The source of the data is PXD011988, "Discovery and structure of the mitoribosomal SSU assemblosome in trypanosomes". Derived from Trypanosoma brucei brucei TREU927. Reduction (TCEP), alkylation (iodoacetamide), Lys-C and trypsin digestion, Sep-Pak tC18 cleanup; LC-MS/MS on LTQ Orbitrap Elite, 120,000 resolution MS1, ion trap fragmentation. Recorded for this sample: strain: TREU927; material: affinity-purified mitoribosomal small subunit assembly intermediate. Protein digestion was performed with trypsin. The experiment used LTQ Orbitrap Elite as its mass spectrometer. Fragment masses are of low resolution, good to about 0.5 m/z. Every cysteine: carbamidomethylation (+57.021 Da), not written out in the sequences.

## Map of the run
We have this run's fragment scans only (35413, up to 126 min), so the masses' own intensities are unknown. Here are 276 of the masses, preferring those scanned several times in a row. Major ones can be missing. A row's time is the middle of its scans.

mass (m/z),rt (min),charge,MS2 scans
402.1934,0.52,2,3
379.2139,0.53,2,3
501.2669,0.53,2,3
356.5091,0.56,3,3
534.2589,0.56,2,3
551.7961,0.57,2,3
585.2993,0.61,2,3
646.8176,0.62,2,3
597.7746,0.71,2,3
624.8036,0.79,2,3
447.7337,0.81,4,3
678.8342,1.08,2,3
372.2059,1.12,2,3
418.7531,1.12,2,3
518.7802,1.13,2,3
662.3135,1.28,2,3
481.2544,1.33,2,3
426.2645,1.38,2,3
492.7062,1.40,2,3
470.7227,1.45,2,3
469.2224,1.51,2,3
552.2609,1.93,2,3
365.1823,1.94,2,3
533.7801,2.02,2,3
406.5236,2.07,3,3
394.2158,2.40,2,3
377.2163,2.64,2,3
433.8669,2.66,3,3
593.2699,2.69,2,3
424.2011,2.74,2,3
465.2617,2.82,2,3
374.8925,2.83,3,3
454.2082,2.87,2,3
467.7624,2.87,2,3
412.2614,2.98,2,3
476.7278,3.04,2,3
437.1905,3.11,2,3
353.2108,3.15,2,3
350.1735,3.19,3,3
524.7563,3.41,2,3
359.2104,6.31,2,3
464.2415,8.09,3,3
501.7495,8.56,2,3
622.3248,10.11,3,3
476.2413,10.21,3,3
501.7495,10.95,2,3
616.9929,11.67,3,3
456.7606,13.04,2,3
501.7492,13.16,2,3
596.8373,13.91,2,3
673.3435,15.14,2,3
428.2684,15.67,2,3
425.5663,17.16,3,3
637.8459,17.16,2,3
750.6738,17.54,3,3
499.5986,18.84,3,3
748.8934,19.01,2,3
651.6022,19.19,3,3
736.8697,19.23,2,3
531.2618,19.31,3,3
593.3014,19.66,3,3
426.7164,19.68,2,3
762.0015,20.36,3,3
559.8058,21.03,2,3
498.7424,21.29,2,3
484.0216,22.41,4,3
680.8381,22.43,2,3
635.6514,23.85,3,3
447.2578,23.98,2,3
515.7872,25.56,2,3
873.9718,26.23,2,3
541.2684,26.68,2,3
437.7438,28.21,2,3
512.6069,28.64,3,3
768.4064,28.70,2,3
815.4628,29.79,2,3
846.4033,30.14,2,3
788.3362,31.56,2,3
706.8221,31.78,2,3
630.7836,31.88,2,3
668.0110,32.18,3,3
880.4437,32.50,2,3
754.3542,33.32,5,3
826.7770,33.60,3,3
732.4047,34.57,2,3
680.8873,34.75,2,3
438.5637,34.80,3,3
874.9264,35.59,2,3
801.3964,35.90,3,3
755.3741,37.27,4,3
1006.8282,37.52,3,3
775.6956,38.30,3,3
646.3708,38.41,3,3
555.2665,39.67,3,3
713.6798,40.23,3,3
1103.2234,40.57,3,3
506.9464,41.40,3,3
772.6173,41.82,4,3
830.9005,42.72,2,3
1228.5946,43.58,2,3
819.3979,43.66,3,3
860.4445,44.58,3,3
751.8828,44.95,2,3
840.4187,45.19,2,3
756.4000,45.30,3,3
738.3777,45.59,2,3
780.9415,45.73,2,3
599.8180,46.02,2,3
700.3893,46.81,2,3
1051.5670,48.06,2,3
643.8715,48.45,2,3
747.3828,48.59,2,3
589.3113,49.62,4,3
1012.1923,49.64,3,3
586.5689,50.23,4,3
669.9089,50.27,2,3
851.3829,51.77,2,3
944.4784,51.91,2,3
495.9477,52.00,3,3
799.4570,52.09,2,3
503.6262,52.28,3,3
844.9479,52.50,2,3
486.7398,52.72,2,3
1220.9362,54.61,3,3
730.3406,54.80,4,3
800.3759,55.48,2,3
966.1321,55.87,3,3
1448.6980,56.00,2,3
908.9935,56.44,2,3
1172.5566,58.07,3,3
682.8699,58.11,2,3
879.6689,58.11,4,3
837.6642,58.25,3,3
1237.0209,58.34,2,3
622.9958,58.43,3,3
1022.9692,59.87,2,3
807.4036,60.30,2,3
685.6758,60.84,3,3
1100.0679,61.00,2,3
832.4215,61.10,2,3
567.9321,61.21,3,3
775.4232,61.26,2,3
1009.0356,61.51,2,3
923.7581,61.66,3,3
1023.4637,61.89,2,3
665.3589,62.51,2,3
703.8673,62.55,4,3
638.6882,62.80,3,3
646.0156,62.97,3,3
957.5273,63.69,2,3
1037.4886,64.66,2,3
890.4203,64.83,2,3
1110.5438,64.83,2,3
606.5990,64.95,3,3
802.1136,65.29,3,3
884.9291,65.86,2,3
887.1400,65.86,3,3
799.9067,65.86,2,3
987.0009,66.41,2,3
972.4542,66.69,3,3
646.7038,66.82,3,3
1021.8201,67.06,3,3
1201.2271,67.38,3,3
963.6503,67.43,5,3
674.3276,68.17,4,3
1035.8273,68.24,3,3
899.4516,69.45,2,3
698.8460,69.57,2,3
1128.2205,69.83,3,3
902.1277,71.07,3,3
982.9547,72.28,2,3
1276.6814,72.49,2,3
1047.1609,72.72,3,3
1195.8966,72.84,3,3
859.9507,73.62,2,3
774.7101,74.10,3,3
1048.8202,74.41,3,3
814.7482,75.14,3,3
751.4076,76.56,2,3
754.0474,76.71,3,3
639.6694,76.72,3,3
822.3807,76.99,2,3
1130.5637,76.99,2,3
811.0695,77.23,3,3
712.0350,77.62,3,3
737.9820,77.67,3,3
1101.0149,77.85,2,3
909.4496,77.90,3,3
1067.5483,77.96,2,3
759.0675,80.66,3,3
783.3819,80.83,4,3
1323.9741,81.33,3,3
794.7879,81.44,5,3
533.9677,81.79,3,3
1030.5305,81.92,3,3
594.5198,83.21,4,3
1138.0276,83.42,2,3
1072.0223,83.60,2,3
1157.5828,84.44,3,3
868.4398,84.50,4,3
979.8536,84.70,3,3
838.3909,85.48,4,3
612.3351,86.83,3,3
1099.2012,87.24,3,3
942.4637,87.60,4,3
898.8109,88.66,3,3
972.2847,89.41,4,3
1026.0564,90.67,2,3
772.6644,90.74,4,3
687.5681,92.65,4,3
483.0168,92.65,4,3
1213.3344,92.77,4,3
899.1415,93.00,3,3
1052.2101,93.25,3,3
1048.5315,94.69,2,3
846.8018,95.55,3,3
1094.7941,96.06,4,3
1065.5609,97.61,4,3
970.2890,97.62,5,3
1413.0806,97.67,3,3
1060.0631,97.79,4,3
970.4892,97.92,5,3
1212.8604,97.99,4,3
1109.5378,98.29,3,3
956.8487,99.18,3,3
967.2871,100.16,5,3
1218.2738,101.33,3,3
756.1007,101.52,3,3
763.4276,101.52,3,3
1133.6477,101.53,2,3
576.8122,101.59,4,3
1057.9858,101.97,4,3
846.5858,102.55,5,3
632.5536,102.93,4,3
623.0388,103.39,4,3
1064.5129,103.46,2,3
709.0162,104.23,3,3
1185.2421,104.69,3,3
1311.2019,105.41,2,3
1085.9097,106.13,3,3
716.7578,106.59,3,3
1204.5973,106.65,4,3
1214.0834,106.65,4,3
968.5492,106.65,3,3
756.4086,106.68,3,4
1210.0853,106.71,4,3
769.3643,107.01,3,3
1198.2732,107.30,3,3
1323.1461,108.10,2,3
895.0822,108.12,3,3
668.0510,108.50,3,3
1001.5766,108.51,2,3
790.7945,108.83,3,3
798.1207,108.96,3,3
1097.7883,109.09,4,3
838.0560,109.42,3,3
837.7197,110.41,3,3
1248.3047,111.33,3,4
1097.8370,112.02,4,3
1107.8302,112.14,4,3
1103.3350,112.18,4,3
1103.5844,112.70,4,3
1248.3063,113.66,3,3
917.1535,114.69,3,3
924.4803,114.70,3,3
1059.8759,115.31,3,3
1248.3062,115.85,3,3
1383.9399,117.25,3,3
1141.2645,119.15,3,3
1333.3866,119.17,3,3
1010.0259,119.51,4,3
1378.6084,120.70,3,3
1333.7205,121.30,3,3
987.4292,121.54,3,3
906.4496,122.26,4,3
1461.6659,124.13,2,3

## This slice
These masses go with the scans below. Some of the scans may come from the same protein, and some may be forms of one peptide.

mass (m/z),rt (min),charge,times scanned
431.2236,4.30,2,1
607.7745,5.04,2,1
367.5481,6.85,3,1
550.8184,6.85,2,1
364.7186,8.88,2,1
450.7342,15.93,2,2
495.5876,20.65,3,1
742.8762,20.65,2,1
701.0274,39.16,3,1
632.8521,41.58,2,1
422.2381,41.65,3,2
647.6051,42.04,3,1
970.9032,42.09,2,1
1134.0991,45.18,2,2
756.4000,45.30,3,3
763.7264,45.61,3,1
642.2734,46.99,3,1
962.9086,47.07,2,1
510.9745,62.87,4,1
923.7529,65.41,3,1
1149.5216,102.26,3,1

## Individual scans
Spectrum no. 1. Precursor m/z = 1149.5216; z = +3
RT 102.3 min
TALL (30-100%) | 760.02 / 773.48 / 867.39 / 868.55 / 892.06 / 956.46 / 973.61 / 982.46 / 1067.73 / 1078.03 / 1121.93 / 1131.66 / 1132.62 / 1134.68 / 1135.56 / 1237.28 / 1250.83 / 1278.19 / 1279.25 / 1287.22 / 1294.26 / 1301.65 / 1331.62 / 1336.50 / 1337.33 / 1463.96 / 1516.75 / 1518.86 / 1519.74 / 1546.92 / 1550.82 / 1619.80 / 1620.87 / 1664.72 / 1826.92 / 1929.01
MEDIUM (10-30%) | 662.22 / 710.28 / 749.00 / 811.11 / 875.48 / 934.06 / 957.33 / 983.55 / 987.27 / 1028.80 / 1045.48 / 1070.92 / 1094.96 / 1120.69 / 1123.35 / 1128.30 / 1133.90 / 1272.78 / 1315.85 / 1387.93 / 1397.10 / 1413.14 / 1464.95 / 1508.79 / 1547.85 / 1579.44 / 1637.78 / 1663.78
Sequence: DIWSPFQVN(+0.98)ANM(+15.99)MIYTPLYYDWQGFSSR
Probability: 0.25
Other contenders: DIWSPFQVNAN(+0.98)M(+15.99)MIYTPLYYDWQGFSSR - 0.25; DIWSPFQVNANM(+15.99)MIYTPLYYDWQGFSSR picked at isotope +1 - 0.10; DIWSPFQ(+0.98)VNANM(+15.99)MIYTPLYYDWQGFSSR - 0.10
Ions assigned (top candidate): 760.02: y12^2; 1664.72: b14; 892.06: y14^2; 867.39: y7; 1518.86: y12; 1287.22: y21^2; 982.46: y8; 973.61: b8; 1516.75: y25^2; 1619.80: y13; 868.55: y7 13C; 1929.01: b16; 1620.87: y13 13C; 983.55: y8 13C

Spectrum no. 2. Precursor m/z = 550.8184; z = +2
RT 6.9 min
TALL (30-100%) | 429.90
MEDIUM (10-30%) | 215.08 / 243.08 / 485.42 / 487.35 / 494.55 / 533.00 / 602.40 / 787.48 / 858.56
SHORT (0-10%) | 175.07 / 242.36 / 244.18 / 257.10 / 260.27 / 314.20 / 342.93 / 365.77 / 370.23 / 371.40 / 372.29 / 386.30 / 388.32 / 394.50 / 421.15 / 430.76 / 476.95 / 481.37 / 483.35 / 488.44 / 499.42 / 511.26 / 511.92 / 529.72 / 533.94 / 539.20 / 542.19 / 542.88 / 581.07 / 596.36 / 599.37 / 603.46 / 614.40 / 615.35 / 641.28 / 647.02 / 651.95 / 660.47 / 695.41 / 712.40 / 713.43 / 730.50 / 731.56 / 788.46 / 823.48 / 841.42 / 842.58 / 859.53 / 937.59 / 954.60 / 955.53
Sequence: LEAGKDVQIK
Probability: 0.99
Ions assigned: 429.90: y8^2; 858.56: y8; 494.55: y9^2; 487.35: y4; 243.08: b2; 485.42: y9-H2O^2; 602.40: y5; 215.08: a2; 787.48: y7; 614.40: b6; 859.53: y8 13C; 841.42: b8; 954.60: b9; 730.50: y6; 788.46: y7 13C; 955.53: b9 13C; 603.46: y5 13C; 712.40: y6-H2O; 394.50: y7^2; 260.27: y2; 499.42: b5; 365.77: y6^2; 615.35: b6 13C; 314.20: b3; 488.44: y4 13C; 842.58: b8 13C; 731.56: y6 13C

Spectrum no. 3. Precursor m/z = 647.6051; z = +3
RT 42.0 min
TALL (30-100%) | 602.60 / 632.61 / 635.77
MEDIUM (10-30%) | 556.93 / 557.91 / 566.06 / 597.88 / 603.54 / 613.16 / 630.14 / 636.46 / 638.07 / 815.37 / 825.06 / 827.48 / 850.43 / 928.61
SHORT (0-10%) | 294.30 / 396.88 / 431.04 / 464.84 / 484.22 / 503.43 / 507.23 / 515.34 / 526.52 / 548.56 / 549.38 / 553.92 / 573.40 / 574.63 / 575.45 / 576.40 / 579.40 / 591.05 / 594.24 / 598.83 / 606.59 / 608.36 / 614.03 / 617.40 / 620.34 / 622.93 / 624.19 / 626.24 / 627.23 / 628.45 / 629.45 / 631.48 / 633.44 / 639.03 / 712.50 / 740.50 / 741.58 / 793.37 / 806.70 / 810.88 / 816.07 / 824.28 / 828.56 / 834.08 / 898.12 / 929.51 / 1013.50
Sequence: HTEM(+15.99)YDGYTDDFGVFK
Probability: 0.99
Ions assigned: 632.61: y11^2; 557.91: b9^2; 827.48: y7; 928.61: y8; 566.06: y10-H2O^2; 850.43: b7; 815.37: b14-H2O^2; 793.37: b6; 464.84: y8^2; 294.30: y2; 929.51: y8 13C; 515.34: b4; 712.50: y6; 898.12: b15^2; 507.23: b8^2; 1013.50: b8; 828.56: y7 13C

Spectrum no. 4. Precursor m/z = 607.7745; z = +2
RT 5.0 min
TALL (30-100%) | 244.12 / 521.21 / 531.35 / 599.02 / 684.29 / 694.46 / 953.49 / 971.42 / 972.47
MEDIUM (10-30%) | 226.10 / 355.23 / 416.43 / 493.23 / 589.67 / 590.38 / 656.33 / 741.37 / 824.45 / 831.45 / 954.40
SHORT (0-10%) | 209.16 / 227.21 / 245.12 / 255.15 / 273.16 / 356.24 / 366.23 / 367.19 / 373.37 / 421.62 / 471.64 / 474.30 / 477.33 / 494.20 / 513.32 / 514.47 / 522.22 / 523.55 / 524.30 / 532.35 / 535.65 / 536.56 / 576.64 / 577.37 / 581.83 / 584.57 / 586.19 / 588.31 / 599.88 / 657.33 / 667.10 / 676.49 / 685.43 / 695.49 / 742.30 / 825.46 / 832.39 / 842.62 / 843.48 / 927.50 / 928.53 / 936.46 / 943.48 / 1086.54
Sequence: (-17.03)-QGSQHYGTEPK
Probability: 0.99
Ions assigned: 971.42: b9; 599.02: prec-H2O^2; 244.12: y2; 694.46: y6; 521.21: b5; 531.35: y5; 972.47: b9 13C; 684.29: b6; 953.49: b9-H2O; 831.45: y7; 226.10: y2-H2O; 493.23: a5; 656.33: a6; 416.43: y7^2; 355.23: y3-H2O; 741.37: b7; 824.45: b8-H2O; 532.35: y5 13C; 695.49: y6 13C; 522.22: b5 13C; 685.43: b6 13C; 832.39: y7 13C; 513.32: y5-H2O; 474.30: y4; 366.23: b4-H2O; 742.30: b7 13C; 373.37: y3; 1086.54: y10-NH3; 514.47: y5-H2O 13C; 943.48: a9

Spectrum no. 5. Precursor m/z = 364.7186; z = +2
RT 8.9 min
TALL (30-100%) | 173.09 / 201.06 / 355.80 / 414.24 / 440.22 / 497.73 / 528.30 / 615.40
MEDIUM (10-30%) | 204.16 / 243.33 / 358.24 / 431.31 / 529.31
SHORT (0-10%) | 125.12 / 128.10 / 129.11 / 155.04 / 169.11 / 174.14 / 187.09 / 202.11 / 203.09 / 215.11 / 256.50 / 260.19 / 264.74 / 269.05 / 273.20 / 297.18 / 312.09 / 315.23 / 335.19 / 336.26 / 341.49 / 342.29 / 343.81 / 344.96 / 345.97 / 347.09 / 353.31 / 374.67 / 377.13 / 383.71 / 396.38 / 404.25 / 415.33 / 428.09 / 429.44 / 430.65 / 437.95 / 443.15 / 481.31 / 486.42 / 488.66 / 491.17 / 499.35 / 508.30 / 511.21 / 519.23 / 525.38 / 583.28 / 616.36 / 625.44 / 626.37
Sequence: LSNPIGK
Probability: 0.90
Ions assigned: 355.80: prec-H2O^2; 528.30: y5; 201.06: b2; 615.40: y6; 414.24: y4; 173.09: a2; 529.31: y5 13C; 204.16: y2; 616.36: y6 13C; 415.33: y4 13C; 525.38: b5; 297.18: b3-H2O; 315.23: b3; 129.11: y1-H2O; 508.30: b5-NH3; 187.09: y2-NH3

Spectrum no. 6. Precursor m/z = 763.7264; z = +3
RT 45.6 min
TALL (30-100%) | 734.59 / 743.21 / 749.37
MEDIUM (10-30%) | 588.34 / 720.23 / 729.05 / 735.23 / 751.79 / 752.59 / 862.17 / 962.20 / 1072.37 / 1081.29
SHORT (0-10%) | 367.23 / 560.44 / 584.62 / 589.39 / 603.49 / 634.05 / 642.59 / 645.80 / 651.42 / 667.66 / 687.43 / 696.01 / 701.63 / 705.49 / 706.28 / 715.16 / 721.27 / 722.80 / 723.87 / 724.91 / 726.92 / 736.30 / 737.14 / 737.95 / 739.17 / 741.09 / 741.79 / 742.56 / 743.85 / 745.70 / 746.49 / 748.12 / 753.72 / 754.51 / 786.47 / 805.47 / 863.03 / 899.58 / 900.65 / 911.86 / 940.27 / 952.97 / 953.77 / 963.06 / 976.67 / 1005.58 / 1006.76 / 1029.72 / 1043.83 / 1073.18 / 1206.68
Sequence: RSSSGLPTIGQTVSLSEVTYGK and a sodium ion in place of a proton (+21.982 Da), position not fixed by the fragments
Probability: 0.90
Ions assigned: 743.21: b15^2; 862.17: b17^2; 1072.37: b21^2; 588.34: b6; 962.20: b19^2; 1043.83: b20^2; 1005.58: y9; 899.58: b9; 696.01: y13^2; 589.39: b6 13C; 805.47: y7; 367.23: y3; 603.49: y11^2

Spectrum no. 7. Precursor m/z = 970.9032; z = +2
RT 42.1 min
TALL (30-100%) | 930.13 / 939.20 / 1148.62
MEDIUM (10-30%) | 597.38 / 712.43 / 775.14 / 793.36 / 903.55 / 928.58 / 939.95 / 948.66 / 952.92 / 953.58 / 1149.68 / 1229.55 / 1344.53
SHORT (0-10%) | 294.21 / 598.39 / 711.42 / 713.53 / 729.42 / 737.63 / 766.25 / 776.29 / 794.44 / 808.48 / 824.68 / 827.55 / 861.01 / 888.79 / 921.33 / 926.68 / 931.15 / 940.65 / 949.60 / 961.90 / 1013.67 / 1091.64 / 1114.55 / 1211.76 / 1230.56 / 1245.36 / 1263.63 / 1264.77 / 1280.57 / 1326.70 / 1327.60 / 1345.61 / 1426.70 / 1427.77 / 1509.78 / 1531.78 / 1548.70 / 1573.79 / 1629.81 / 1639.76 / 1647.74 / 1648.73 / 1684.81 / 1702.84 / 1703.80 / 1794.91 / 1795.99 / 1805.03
Same neutral mass as scan 3, in a different charge state and at about the same time. The peaks in common include scan 3's b6, y2, y6, y7 and y8.
Sequence: HTEM(+15.99)YDGYTDDFGVFK
Probability: 0.99
Ions assigned: 1148.62: y10; 793.36: b6; 597.38: y5; 928.58: y8; 1229.55: b10; 1149.68: y10 13C; 1344.53: b11; 712.43: y6; 775.14: b13^2; 1702.84: y14; 1426.70: y12; 1263.63: y11; 1345.61: b11 13C; 1647.74: b14; 1548.70: b13; 713.53: y6 13C; 1573.79: y13; 1703.80: y14 13C; 294.21: y2; 961.90: prec-H2O^2; 1629.81: b14-H2O; 1427.77: y12 13C; 1648.73: b14 13C; 1264.77: y11 13C; 794.44: b6 13C; 598.39: y5 13C; 1230.56: b10 13C; 1114.55: b9; 1091.64: y9; 827.55: y7; 1684.81: y14-H2O; 1795.99: b15 13C; 1794.91: b15

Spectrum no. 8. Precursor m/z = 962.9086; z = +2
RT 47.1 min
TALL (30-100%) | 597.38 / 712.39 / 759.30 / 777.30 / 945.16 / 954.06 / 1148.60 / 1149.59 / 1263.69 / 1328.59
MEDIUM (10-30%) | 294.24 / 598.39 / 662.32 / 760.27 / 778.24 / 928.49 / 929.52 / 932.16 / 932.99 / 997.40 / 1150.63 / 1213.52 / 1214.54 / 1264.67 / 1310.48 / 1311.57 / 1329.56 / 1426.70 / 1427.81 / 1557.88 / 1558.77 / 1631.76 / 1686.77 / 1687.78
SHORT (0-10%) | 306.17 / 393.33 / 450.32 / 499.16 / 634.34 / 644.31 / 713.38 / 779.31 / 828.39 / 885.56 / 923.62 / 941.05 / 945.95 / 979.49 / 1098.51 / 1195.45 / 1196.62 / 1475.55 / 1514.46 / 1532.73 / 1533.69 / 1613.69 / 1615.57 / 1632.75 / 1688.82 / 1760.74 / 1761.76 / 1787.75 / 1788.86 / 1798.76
Against scan 7, this peptide measures about 15.99 Da lighter. Shared peaks include scan 7's y2, y5, y6, y8, y10, y11 and y12. Moved by the same mass: that scan's b6 to 777.30, b9 to 1098.51, b10 to 1213.52, b11 to 1328.59, b13 to 1532.73.
Sequence: HTEMYDGYTDDFGVFK
Probability: 0.99
Ions assigned: 1148.60: y10; 597.38: y5; 777.30: b6; 1149.59: y10 13C; 759.30: b6-H2O; 712.39: y6; 954.06: prec-H2O^2; 1263.69: y11; 1328.59: b11; 1264.67: y11 13C; 1213.52: b10; 1687.78: y14 13C; 1426.70: y12; 928.49: y8; 1310.48: b11-H2O; 1686.77: y14; 1557.88: y13; 1427.81: y12 13C; 778.24: b6 13C; 1329.56: b11 13C; 1631.76: b14; 598.39: y5 13C; 1558.77: y13 13C; 929.52: y8 13C; 997.40: b8; 760.27: b6-H2O 13C; 662.32: b5; 294.24: y2; 1214.54: b10 13C; 1311.57: b11-H2O 13C; 1787.75: y15; 1613.69: b14-H2O; 1195.45: b10-H2O; 450.32: y4; 1196.62: b10-H2O 13C; 885.56: y15-H2O^2; 979.49: b8-H2O; 1760.74: b15-H2O; 1632.75: b14 13C; 1533.69: b13 13C; 713.38: y6 13C; 634.34: a5; 644.31: b5-H2O; 1532.73: b13; 1475.55: b12; 1098.51: b9; 1788.86: y15 13C; 393.33: y3

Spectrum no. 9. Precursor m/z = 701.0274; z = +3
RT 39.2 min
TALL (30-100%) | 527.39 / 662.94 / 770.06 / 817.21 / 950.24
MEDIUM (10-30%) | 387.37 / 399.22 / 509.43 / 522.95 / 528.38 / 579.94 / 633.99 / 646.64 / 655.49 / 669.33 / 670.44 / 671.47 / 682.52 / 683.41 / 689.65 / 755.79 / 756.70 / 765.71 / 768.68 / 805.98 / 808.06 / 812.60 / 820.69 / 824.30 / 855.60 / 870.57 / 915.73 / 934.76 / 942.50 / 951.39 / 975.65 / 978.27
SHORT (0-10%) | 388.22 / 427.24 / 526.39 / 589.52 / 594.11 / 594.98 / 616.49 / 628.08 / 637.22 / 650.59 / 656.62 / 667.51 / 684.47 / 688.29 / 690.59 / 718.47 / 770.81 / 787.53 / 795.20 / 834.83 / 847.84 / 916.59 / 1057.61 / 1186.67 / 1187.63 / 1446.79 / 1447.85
Sequence: DRPVNSWSDEFLKPPVSK
Probability: 0.99
Ions assigned: 662.94: y17^3; 527.39: y5; 817.21: y14^2; 915.73: y8 or y16^2; 655.49: y6; 768.68: y7; 934.76: b16^2; 528.38: y5 13C; 522.95: y9^2; 509.43: y5-H2O; 855.60: b7; 942.50: b8; 978.27: b17^2; 669.33: b6; 656.62: y6 13C; 594.11: b10^2; 1447.85: b12 13C; 1446.79: b12; 1186.67: b10; 1057.61: b9; 667.51: b11^2

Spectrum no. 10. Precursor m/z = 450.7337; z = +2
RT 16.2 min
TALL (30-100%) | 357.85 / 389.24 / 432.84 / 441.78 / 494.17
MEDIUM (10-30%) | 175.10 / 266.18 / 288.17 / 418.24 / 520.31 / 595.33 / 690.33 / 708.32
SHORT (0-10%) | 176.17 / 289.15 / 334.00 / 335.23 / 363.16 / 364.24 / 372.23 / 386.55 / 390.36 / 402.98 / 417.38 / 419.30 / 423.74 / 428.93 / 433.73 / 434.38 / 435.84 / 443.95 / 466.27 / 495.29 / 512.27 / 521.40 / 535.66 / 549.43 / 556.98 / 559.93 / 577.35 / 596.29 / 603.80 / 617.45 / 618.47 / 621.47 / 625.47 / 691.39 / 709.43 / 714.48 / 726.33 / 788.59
Sequence: EGPPMTLR
Probability: 0.99
Ions assigned: 441.78: prec-H2O^2; 357.85: y6^2; 389.24: y3; 494.17: b5-H2O; 175.10: y1; 288.17: y2; 520.31: y4; 595.33: b6-H2O; 708.32: b7-H2O; 266.18: b3-H2O; 363.16: b4-H2O; 617.45: y5; 495.29: b5-H2O 13C; 390.36: y3 13C; 372.23: y3-NH3; 709.43: b7-H2O 13C; 618.47: y5 13C; 596.29: b6-H2O 13C; 521.40: y4 13C; 364.24: b4-H2O 13C

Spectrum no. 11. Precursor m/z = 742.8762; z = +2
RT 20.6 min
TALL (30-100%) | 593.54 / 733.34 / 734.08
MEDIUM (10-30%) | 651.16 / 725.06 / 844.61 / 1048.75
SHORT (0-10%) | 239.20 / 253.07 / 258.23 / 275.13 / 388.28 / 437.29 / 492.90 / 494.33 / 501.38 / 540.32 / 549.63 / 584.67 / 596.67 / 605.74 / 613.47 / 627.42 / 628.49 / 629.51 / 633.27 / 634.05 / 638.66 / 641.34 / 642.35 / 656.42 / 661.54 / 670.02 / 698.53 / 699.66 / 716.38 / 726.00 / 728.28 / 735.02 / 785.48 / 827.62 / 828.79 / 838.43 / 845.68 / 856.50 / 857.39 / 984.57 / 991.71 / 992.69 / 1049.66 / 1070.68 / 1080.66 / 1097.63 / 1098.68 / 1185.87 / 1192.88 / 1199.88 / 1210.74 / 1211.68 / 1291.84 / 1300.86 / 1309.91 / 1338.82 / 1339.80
Sequence: SPDHGFSQQLLQK
Probability: 0.99
Ions assigned: 734.08: prec-H2O^2; 593.54: y10^2; 1048.75: y9; 651.16: y11^2; 844.61: y7; 1210.74: b11; 699.66: y12^2; 1049.66: y9 13C; 1097.63: b10; 991.71: y8; 641.34: b6; 728.28: b7; 1211.68: b11 13C; 258.23: y2-NH3; 388.28: y3; 984.57: b9; 1098.68: b10 13C; 501.38: y4; 845.68: y7 13C; 1185.87: y10; 856.50: b8; 437.29: b4; 992.69: y8 13C; 629.51: y5; 494.33: b5; 857.39: b8 13C; 827.62: y7-NH3; 1300.86: y11; 1080.66: b10-NH3; 838.43: b8-H2O; 1338.82: b12

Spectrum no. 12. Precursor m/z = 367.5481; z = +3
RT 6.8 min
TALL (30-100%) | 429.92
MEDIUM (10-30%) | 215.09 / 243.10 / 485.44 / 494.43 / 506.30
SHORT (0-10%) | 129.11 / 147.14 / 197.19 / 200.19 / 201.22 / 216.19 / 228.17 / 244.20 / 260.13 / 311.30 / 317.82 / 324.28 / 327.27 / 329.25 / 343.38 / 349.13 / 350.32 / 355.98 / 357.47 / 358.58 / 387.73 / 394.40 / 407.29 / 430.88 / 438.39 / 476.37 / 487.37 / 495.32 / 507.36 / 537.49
Same neutral mass as scan 2, at another charge and at about the same time. The peaks in common include that scan's b2, y4, y7^2, y8^2 and y9^2.
Sequence: LEAGKDVQIK
Probability: 0.99
Ions assigned: 429.92: y8^2; 494.43: y9^2; 243.10: b2; 215.09: a2; 485.44: y9-H2O^2; 394.40: y7^2; 487.37: y4

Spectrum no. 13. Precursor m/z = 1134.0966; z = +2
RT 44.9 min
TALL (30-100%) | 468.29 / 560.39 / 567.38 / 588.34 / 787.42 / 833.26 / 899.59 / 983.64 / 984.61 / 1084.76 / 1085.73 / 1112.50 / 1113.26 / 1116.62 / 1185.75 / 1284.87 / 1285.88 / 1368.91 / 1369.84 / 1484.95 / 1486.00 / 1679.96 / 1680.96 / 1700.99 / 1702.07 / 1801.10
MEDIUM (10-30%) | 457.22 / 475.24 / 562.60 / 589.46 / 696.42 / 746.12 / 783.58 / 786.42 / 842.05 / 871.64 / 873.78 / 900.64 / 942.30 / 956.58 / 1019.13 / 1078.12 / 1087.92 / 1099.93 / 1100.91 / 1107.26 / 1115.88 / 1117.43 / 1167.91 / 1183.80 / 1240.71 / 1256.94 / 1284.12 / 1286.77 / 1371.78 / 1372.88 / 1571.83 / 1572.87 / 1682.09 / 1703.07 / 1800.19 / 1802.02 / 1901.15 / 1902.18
Relative to scan 6, this peptide measures about 21.98 Da lighter. Recurring here: that scan's b6 and b9. Shifted by that mass: scan 6's y7 to 783.58, y9 to 983.64.
Sequence: RSSSGLPTIGQTVSLSEVTYGK
Probability: 0.99
Ions assigned: 1368.91: y13; 899.59: b9; 468.29: y4; 588.34: b6; 1284.87: b13; 1285.88: b13 13C; 1484.95: b15; 560.39: a6; 1680.96: y16 13C; 983.64: y9; 1679.96: y16; 567.38: y5; 1486.00: b15 13C; 1369.84: y13 13C; 984.61: y9 13C; 1185.75: b12; 1700.99: b17; 1084.76: b11; 871.64: a9; 1183.80: y11; 1571.83: b16; 783.58: y7; 1800.19: b18; 1371.78: b14; 1372.88: b14 13C; 475.24: b5; 956.58: b10; 1572.87: b16 13C; 900.64: b9 13C; 1902.18: b19 13C; 1901.15: b19; 589.46: b6 13C; 457.22: b5-H2O; 786.42: b8; 696.42: y6

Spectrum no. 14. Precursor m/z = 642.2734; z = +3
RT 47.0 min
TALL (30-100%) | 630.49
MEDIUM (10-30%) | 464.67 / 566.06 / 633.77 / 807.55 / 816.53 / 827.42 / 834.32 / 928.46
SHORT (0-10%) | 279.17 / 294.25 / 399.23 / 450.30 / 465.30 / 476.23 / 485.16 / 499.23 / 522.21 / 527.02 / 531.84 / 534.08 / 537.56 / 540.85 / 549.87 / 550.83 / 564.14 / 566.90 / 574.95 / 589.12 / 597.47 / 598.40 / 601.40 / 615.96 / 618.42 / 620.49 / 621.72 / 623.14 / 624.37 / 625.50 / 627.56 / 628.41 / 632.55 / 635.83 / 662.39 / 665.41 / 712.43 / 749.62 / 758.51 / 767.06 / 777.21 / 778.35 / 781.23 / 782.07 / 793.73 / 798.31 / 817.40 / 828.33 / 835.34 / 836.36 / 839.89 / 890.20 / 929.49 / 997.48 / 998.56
Same neutral mass as scan 8, in a different charge state and at about the same time. The peaks in common include scan 8's b5, b8, y2, y4, y5, y6 and y8.
Sequence: HTEMYDGYTDDFGVFK
Probability: 0.99
Ions assigned: 816.53: b14^2; 834.32: b7; 566.06: y10-H2O^2; 827.42: y7; 807.55: b14-H2O^2; 928.46: y8; 464.67: y8^2; 294.25: y2; 597.47: y5; 835.34: b7 13C; 929.49: y8 13C; 997.48: b8; 662.39: b5; 828.33: y7 13C; 712.43: y6; 998.56: b8 13C; 574.95: y10^2; 450.30: y4

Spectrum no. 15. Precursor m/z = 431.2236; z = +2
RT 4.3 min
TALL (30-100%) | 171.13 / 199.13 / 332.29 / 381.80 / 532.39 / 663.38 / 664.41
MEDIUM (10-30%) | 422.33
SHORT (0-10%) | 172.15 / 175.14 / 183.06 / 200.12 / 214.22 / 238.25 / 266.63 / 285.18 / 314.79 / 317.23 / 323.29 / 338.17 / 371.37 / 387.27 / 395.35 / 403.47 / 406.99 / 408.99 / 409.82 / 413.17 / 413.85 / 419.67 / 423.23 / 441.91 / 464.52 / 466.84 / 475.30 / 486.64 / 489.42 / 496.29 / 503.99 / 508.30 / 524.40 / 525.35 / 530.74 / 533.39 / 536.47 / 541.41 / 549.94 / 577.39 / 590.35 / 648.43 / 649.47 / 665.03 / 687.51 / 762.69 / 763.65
Sequence: VVMGHYR
Probability: 0.99
Ions assigned: 663.38: y5; 332.29: y5^2; 171.13: a2; 664.41: y5 13C; 532.39: y4; 199.13: b2; 381.80: y6^2; 422.33: prec-H2O^2; 533.39: y4 13C; 175.14: y1; 475.30: y3; 338.17: y2; 496.29: a5; 524.40: b5; 387.27: b4; 525.35: b5 13C

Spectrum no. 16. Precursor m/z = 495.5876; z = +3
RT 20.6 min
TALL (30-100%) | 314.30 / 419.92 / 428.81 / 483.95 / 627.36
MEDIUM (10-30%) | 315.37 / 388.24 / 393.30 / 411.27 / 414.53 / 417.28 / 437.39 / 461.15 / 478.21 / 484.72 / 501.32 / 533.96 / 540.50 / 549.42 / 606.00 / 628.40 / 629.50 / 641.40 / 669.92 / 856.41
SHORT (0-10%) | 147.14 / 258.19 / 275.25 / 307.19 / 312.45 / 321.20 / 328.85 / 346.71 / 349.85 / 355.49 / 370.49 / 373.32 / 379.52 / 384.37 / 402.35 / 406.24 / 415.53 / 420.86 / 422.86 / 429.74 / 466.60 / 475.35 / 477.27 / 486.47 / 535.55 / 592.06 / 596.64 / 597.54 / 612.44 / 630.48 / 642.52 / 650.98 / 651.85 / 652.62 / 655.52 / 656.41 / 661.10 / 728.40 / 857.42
Same neutral mass as scan 11, in a different charge state and at about the same time. Shared peaks include scan 11's b4, b6, b7, b8, y3, y4, y5 and y11^2.
Sequence: SPDHGFSQQLLQK
Probability: 0.99
Ions assigned: 428.81: b8^2; 483.95: b9-H2O^2; 419.92: b8-H2O^2; 549.42: b10^2; 629.50: y5; 669.92: b12^2; 388.24: y3; 540.50: b10-H2O^2; 856.41: b8; 501.32: y4; 641.40: b6; 606.00: b11^2; 437.39: b4; 857.42: b8 13C; 422.86: y7^2; 661.10: b12-H2O^2; 321.20: b6^2; 612.44: y5-NH3; 630.48: y5 13C; 650.98: y11^2; 258.19: y2-NH3; 379.52: y6^2; 147.14: y1; 642.52: b6 13C; 275.25: y2; 728.40: b7

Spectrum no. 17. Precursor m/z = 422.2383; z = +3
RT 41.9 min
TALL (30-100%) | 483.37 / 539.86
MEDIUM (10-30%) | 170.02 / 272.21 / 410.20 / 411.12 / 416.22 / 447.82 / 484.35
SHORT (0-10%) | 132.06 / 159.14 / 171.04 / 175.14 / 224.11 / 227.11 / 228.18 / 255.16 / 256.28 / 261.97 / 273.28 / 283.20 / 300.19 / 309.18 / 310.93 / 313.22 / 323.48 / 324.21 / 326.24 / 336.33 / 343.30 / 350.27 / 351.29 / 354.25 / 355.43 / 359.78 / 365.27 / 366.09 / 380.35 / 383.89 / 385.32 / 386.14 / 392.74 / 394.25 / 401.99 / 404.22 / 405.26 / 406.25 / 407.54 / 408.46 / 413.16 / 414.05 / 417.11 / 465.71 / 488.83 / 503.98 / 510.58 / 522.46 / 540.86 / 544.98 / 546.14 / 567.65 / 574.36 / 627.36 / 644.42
Sequence: WLACIVHLPR
Probability: 0.99
Ions assigned: 483.37: y8^2; 539.86: y9^2; 272.21: y2; 416.22: prec-H2O^3; 447.82: y7^2; 261.97: y4^2; 300.19: b2; 255.16: y2-NH3; 175.14: y1; 385.32: y3; 522.46: y4; 644.42: b5

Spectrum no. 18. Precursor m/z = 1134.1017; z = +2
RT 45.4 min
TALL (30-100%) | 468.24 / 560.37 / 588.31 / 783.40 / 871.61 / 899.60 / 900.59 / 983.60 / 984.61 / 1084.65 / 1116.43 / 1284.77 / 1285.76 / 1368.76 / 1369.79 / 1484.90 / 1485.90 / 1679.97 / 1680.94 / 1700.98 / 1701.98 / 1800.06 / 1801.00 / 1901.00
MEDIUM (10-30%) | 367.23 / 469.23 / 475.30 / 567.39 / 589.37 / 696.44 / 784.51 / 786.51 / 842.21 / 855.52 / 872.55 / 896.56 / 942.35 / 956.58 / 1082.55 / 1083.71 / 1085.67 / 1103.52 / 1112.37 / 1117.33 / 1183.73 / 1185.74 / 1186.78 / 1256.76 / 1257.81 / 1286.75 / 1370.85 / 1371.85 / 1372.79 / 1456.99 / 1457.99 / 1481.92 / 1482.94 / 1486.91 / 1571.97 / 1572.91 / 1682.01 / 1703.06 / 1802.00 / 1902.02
Same precursor as scan 13. Shared peaks include that scan's y4, y5, y6, y7, y9, y11, y13 and y16.
Sequence: RSSSGLPTIGQTVSLSEVTYGK
Probability: 0.99
Ions assigned: 899.60: b9; 1284.77: b13; 588.31: b6; 983.60: y9; 1368.76: y13; 1285.76: b13 13C; 1679.97: y16; 468.24: y4; 1800.06: b18; 1700.98: b17; 560.37: a6; 1084.65: b11; 1701.98: b17 13C; 1484.90: b15; 1485.90: b15 13C; 900.59: b9 13C; 871.61: a9; 1801.00: b18 13C; 1369.79: y13 13C; 1680.94: y16 13C; 984.61: y9 13C; 783.40: y7; 1901.00: b19; 567.39: y5; 1256.76: a13; 1371.85: b14; 786.51: b8; 589.37: b6 13C; 1085.67: b11 13C; 1902.02: b19 13C; 367.23: y3; 956.58: b10; 1185.74: b12; 1183.73: y11; 475.30: b5; 1571.97: b16; 696.44: y6; 1372.79: b14 13C; 784.51: y7 13C; 1082.55: y10; 1572.91: b16 13C; 1481.92: y14; 896.56: y8; 1083.71: y10 13C; 1186.78: b12 13C; 1482.94: y14 13C; 469.23: y4 13C

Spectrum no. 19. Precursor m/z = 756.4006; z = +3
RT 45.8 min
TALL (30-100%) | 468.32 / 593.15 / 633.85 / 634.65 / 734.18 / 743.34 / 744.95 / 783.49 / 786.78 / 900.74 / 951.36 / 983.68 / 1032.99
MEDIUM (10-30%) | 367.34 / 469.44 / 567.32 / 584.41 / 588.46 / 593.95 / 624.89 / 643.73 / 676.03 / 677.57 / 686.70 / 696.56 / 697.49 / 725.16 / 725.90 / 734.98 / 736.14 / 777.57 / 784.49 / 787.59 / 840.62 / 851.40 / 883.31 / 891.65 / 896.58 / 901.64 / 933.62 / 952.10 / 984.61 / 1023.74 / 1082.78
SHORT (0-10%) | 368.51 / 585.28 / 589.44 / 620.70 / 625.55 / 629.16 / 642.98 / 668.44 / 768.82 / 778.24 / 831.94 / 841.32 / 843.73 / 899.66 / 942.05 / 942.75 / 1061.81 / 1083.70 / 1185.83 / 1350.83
Same neutral mass as scan 13, in a different charge state. Shared peaks include scan 13's b6, b9, b12, y4, y5, y6, y7 and y9.
Sequence: RSSSGLPTIGQTVSLSEVTYGK
Probability: 0.99
Ions assigned: 951.36: b19^2; 900.74: b18^2; 983.68: y9; 743.34: b15^2; 734.18: b15-H2O^2; 786.78: b16^2; 783.49: y7; 1032.99: b20^2; 468.32: y4; 677.57: b14-H2O^2; 686.70: b14^2; 588.46: b6; 984.61: y9 13C; 1082.78: y10; 367.34: y3; 851.40: b17^2; 696.56: y6; 777.57: b16-H2O^2; 896.58: y8; 784.49: y7 13C; 567.32: y5; 1023.74: b20-H2O^2; 891.65: b18-H2O^2; 840.62: y16^2; 676.03: y13-H2O^2; 469.44: y4 13C; 668.44: b7-NH3; 899.66: b9; 642.98: b13^2; 368.51: y3 13C; 1083.70: y10 13C; 589.44: b6 13C; 1185.83: b12; 1350.83: y13-H2O

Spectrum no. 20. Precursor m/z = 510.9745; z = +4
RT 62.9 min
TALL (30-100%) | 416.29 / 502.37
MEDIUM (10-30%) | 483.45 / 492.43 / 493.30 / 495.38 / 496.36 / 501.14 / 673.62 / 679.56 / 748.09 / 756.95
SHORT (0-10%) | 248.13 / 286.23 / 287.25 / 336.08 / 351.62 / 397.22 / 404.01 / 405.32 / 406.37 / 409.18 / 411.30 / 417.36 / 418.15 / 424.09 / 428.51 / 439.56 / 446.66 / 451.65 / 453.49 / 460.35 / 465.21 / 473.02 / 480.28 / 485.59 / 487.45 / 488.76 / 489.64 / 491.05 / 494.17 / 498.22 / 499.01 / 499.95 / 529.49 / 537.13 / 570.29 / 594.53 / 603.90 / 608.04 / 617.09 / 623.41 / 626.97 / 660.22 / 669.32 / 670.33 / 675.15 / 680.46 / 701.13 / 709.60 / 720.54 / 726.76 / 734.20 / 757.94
Sequence: unidentified

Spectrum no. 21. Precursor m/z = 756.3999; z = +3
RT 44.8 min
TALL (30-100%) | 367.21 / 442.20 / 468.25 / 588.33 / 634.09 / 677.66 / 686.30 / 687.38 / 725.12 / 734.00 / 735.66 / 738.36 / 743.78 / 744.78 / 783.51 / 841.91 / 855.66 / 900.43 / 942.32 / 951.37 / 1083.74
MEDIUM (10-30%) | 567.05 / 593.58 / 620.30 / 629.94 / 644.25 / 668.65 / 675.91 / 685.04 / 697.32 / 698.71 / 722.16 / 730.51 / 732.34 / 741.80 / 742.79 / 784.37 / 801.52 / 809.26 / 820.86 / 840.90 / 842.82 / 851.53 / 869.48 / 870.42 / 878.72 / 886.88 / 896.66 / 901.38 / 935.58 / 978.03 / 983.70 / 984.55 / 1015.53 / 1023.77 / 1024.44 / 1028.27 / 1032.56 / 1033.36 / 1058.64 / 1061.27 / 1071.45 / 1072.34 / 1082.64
The same neutral mass as scan 13, at another charge and at about the same time. The peaks in common include that scan's b6, y4, y7 and y9.
Sequence: RSSSGLPTIGQTVSLSEVTYGK
Probability: 0.99
Ions assigned: 686.30: b14^2; 783.51: y7; 900.43: b18^2; 951.37: b19^2; 588.33: b6; 367.21: y3; 468.25: y4; 741.80: y14^2; 983.70: y9; 1061.27: b21^2; 685.04: y13^2; 593.58: b12^2; 784.37: y7 13C; 984.55: y9 13C; 896.66: y8; 1032.56: b20^2; 1082.64: y10

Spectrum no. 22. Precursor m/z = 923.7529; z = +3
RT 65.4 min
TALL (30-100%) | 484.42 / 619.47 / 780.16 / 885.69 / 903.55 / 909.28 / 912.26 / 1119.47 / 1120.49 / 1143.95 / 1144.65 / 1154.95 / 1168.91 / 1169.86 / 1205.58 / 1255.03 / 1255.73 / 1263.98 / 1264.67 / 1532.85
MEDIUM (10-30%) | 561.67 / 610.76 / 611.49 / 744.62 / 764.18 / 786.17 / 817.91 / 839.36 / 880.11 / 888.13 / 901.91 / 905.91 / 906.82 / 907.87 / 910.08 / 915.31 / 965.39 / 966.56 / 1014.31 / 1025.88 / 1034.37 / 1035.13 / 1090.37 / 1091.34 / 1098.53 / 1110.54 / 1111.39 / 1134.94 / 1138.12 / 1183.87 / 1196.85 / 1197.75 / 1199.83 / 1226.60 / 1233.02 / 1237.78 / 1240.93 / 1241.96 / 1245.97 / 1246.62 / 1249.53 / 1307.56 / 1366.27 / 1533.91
Sequence: no reliable match

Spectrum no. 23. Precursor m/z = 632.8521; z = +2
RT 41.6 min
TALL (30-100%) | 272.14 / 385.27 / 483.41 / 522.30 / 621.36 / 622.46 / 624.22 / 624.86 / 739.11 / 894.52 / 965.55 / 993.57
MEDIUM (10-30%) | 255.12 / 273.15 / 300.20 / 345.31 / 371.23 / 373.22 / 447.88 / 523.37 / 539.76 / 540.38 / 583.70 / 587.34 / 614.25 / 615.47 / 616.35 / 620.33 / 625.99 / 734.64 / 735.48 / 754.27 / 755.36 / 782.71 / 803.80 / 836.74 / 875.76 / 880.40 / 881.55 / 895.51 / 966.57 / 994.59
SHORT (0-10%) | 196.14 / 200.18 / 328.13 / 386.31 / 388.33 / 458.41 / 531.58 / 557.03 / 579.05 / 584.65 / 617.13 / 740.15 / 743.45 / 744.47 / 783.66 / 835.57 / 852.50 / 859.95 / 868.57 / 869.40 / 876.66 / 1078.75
Same neutral mass as scan 17, in a different charge state and at about the same time. Recurring here: that scan's b2, y2, y3, y4, y7^2, y8^2 and y9^2.
Sequence: WLACIVHLPR
Probability: 0.99
Ions assigned: 483.41: y8^2; 272.14: y2; 965.55: y8; 522.30: y4; 624.22: prec-H2O^2; 621.36: y5; 385.27: y3; 993.57: b8; 894.52: y7; 622.46: y5 13C; 255.12: y2-NH3; 966.57: y8 13C; 300.20: b2; 880.40: b7; 539.76: y9^2; 523.37: y4 13C; 895.51: y7 13C; 371.23: b3; 447.88: y7^2; 881.55: b7 13C; 994.59: b8 13C; 743.45: b6; 852.50: a7; 386.31: y3 13C; 1078.75: y9

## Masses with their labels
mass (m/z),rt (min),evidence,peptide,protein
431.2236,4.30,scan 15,VVMGHYR,Tb05.27M3.500
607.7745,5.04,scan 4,(-17.03)-QGSQHYGTEPK,Tb05.27M3.500
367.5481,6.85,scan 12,LEAGKDVQIK,Tb05.27M3.500
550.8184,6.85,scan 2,LEAGKDVQIK,Tb05.27M3.500
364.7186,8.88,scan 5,LSNPIGK,Tb05.27M3.500
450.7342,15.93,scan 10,EGPPMTLR,Tb05.27M3.500
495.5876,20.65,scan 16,SPDHGFSQQLLQK,Tb05.27M3.500
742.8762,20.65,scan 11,SPDHGFSQQLLQK,Tb05.27M3.500
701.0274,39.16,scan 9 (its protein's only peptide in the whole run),DRPVNSWSDEFLKPPVSK,"Reiske iron-sulfur protein, mitochondrial (Q38D40) (rests on one peptide)"
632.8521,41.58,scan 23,WLACIVHLPR,Tb05.27M3.500
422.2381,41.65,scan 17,WLACIVHLPR,Tb05.27M3.500
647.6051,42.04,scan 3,HTEM(+15.99)YDGYTDDFGVFK,Tb05.27M3.500
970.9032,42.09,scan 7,HTEM(+15.99)YDGYTDDFGVFK,Tb05.27M3.500
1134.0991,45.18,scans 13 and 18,RSSSGLPTIGQTVSLSEVTYGK,Tb05.27M3.500
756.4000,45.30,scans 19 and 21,RSSSGLPTIGQTVSLSEVTYGK,Tb05.27M3.500
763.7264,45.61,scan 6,"RSSSGLPTIGQTVSLSEVTYGK, carrying a sodium ion in place of a proton (+21.982 Da) at an undetermined site",Tb05.27M3.500
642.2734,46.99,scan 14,HTEMYDGYTDDFGVFK,Tb05.27M3.500
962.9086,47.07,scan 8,HTEMYDGYTDDFGVFK,Tb05.27M3.500
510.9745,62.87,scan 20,unassigned,-
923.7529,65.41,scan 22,unassigned,-
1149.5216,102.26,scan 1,DIWSPFQVN(+0.98)ANM(+15.99)MIYTPLYYDWQGFSSR (only a guess),"Tb05.27M3.500, if the peptide is right"

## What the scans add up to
- Scans 2, 3, 4, 5, 6, 7, 8, 10, 11, 12, 13, 14, 15, 16, 17, 18, 19, 21 and 23: 9 peptides of 50S ribosomal protein L2, putative (Tb05.27M3.500, Q57Z57). These scans cover residues 47-98, 104-116, 159-165, 189-198 and 231-252 of its 411 residues. Scan 1 may belong here too.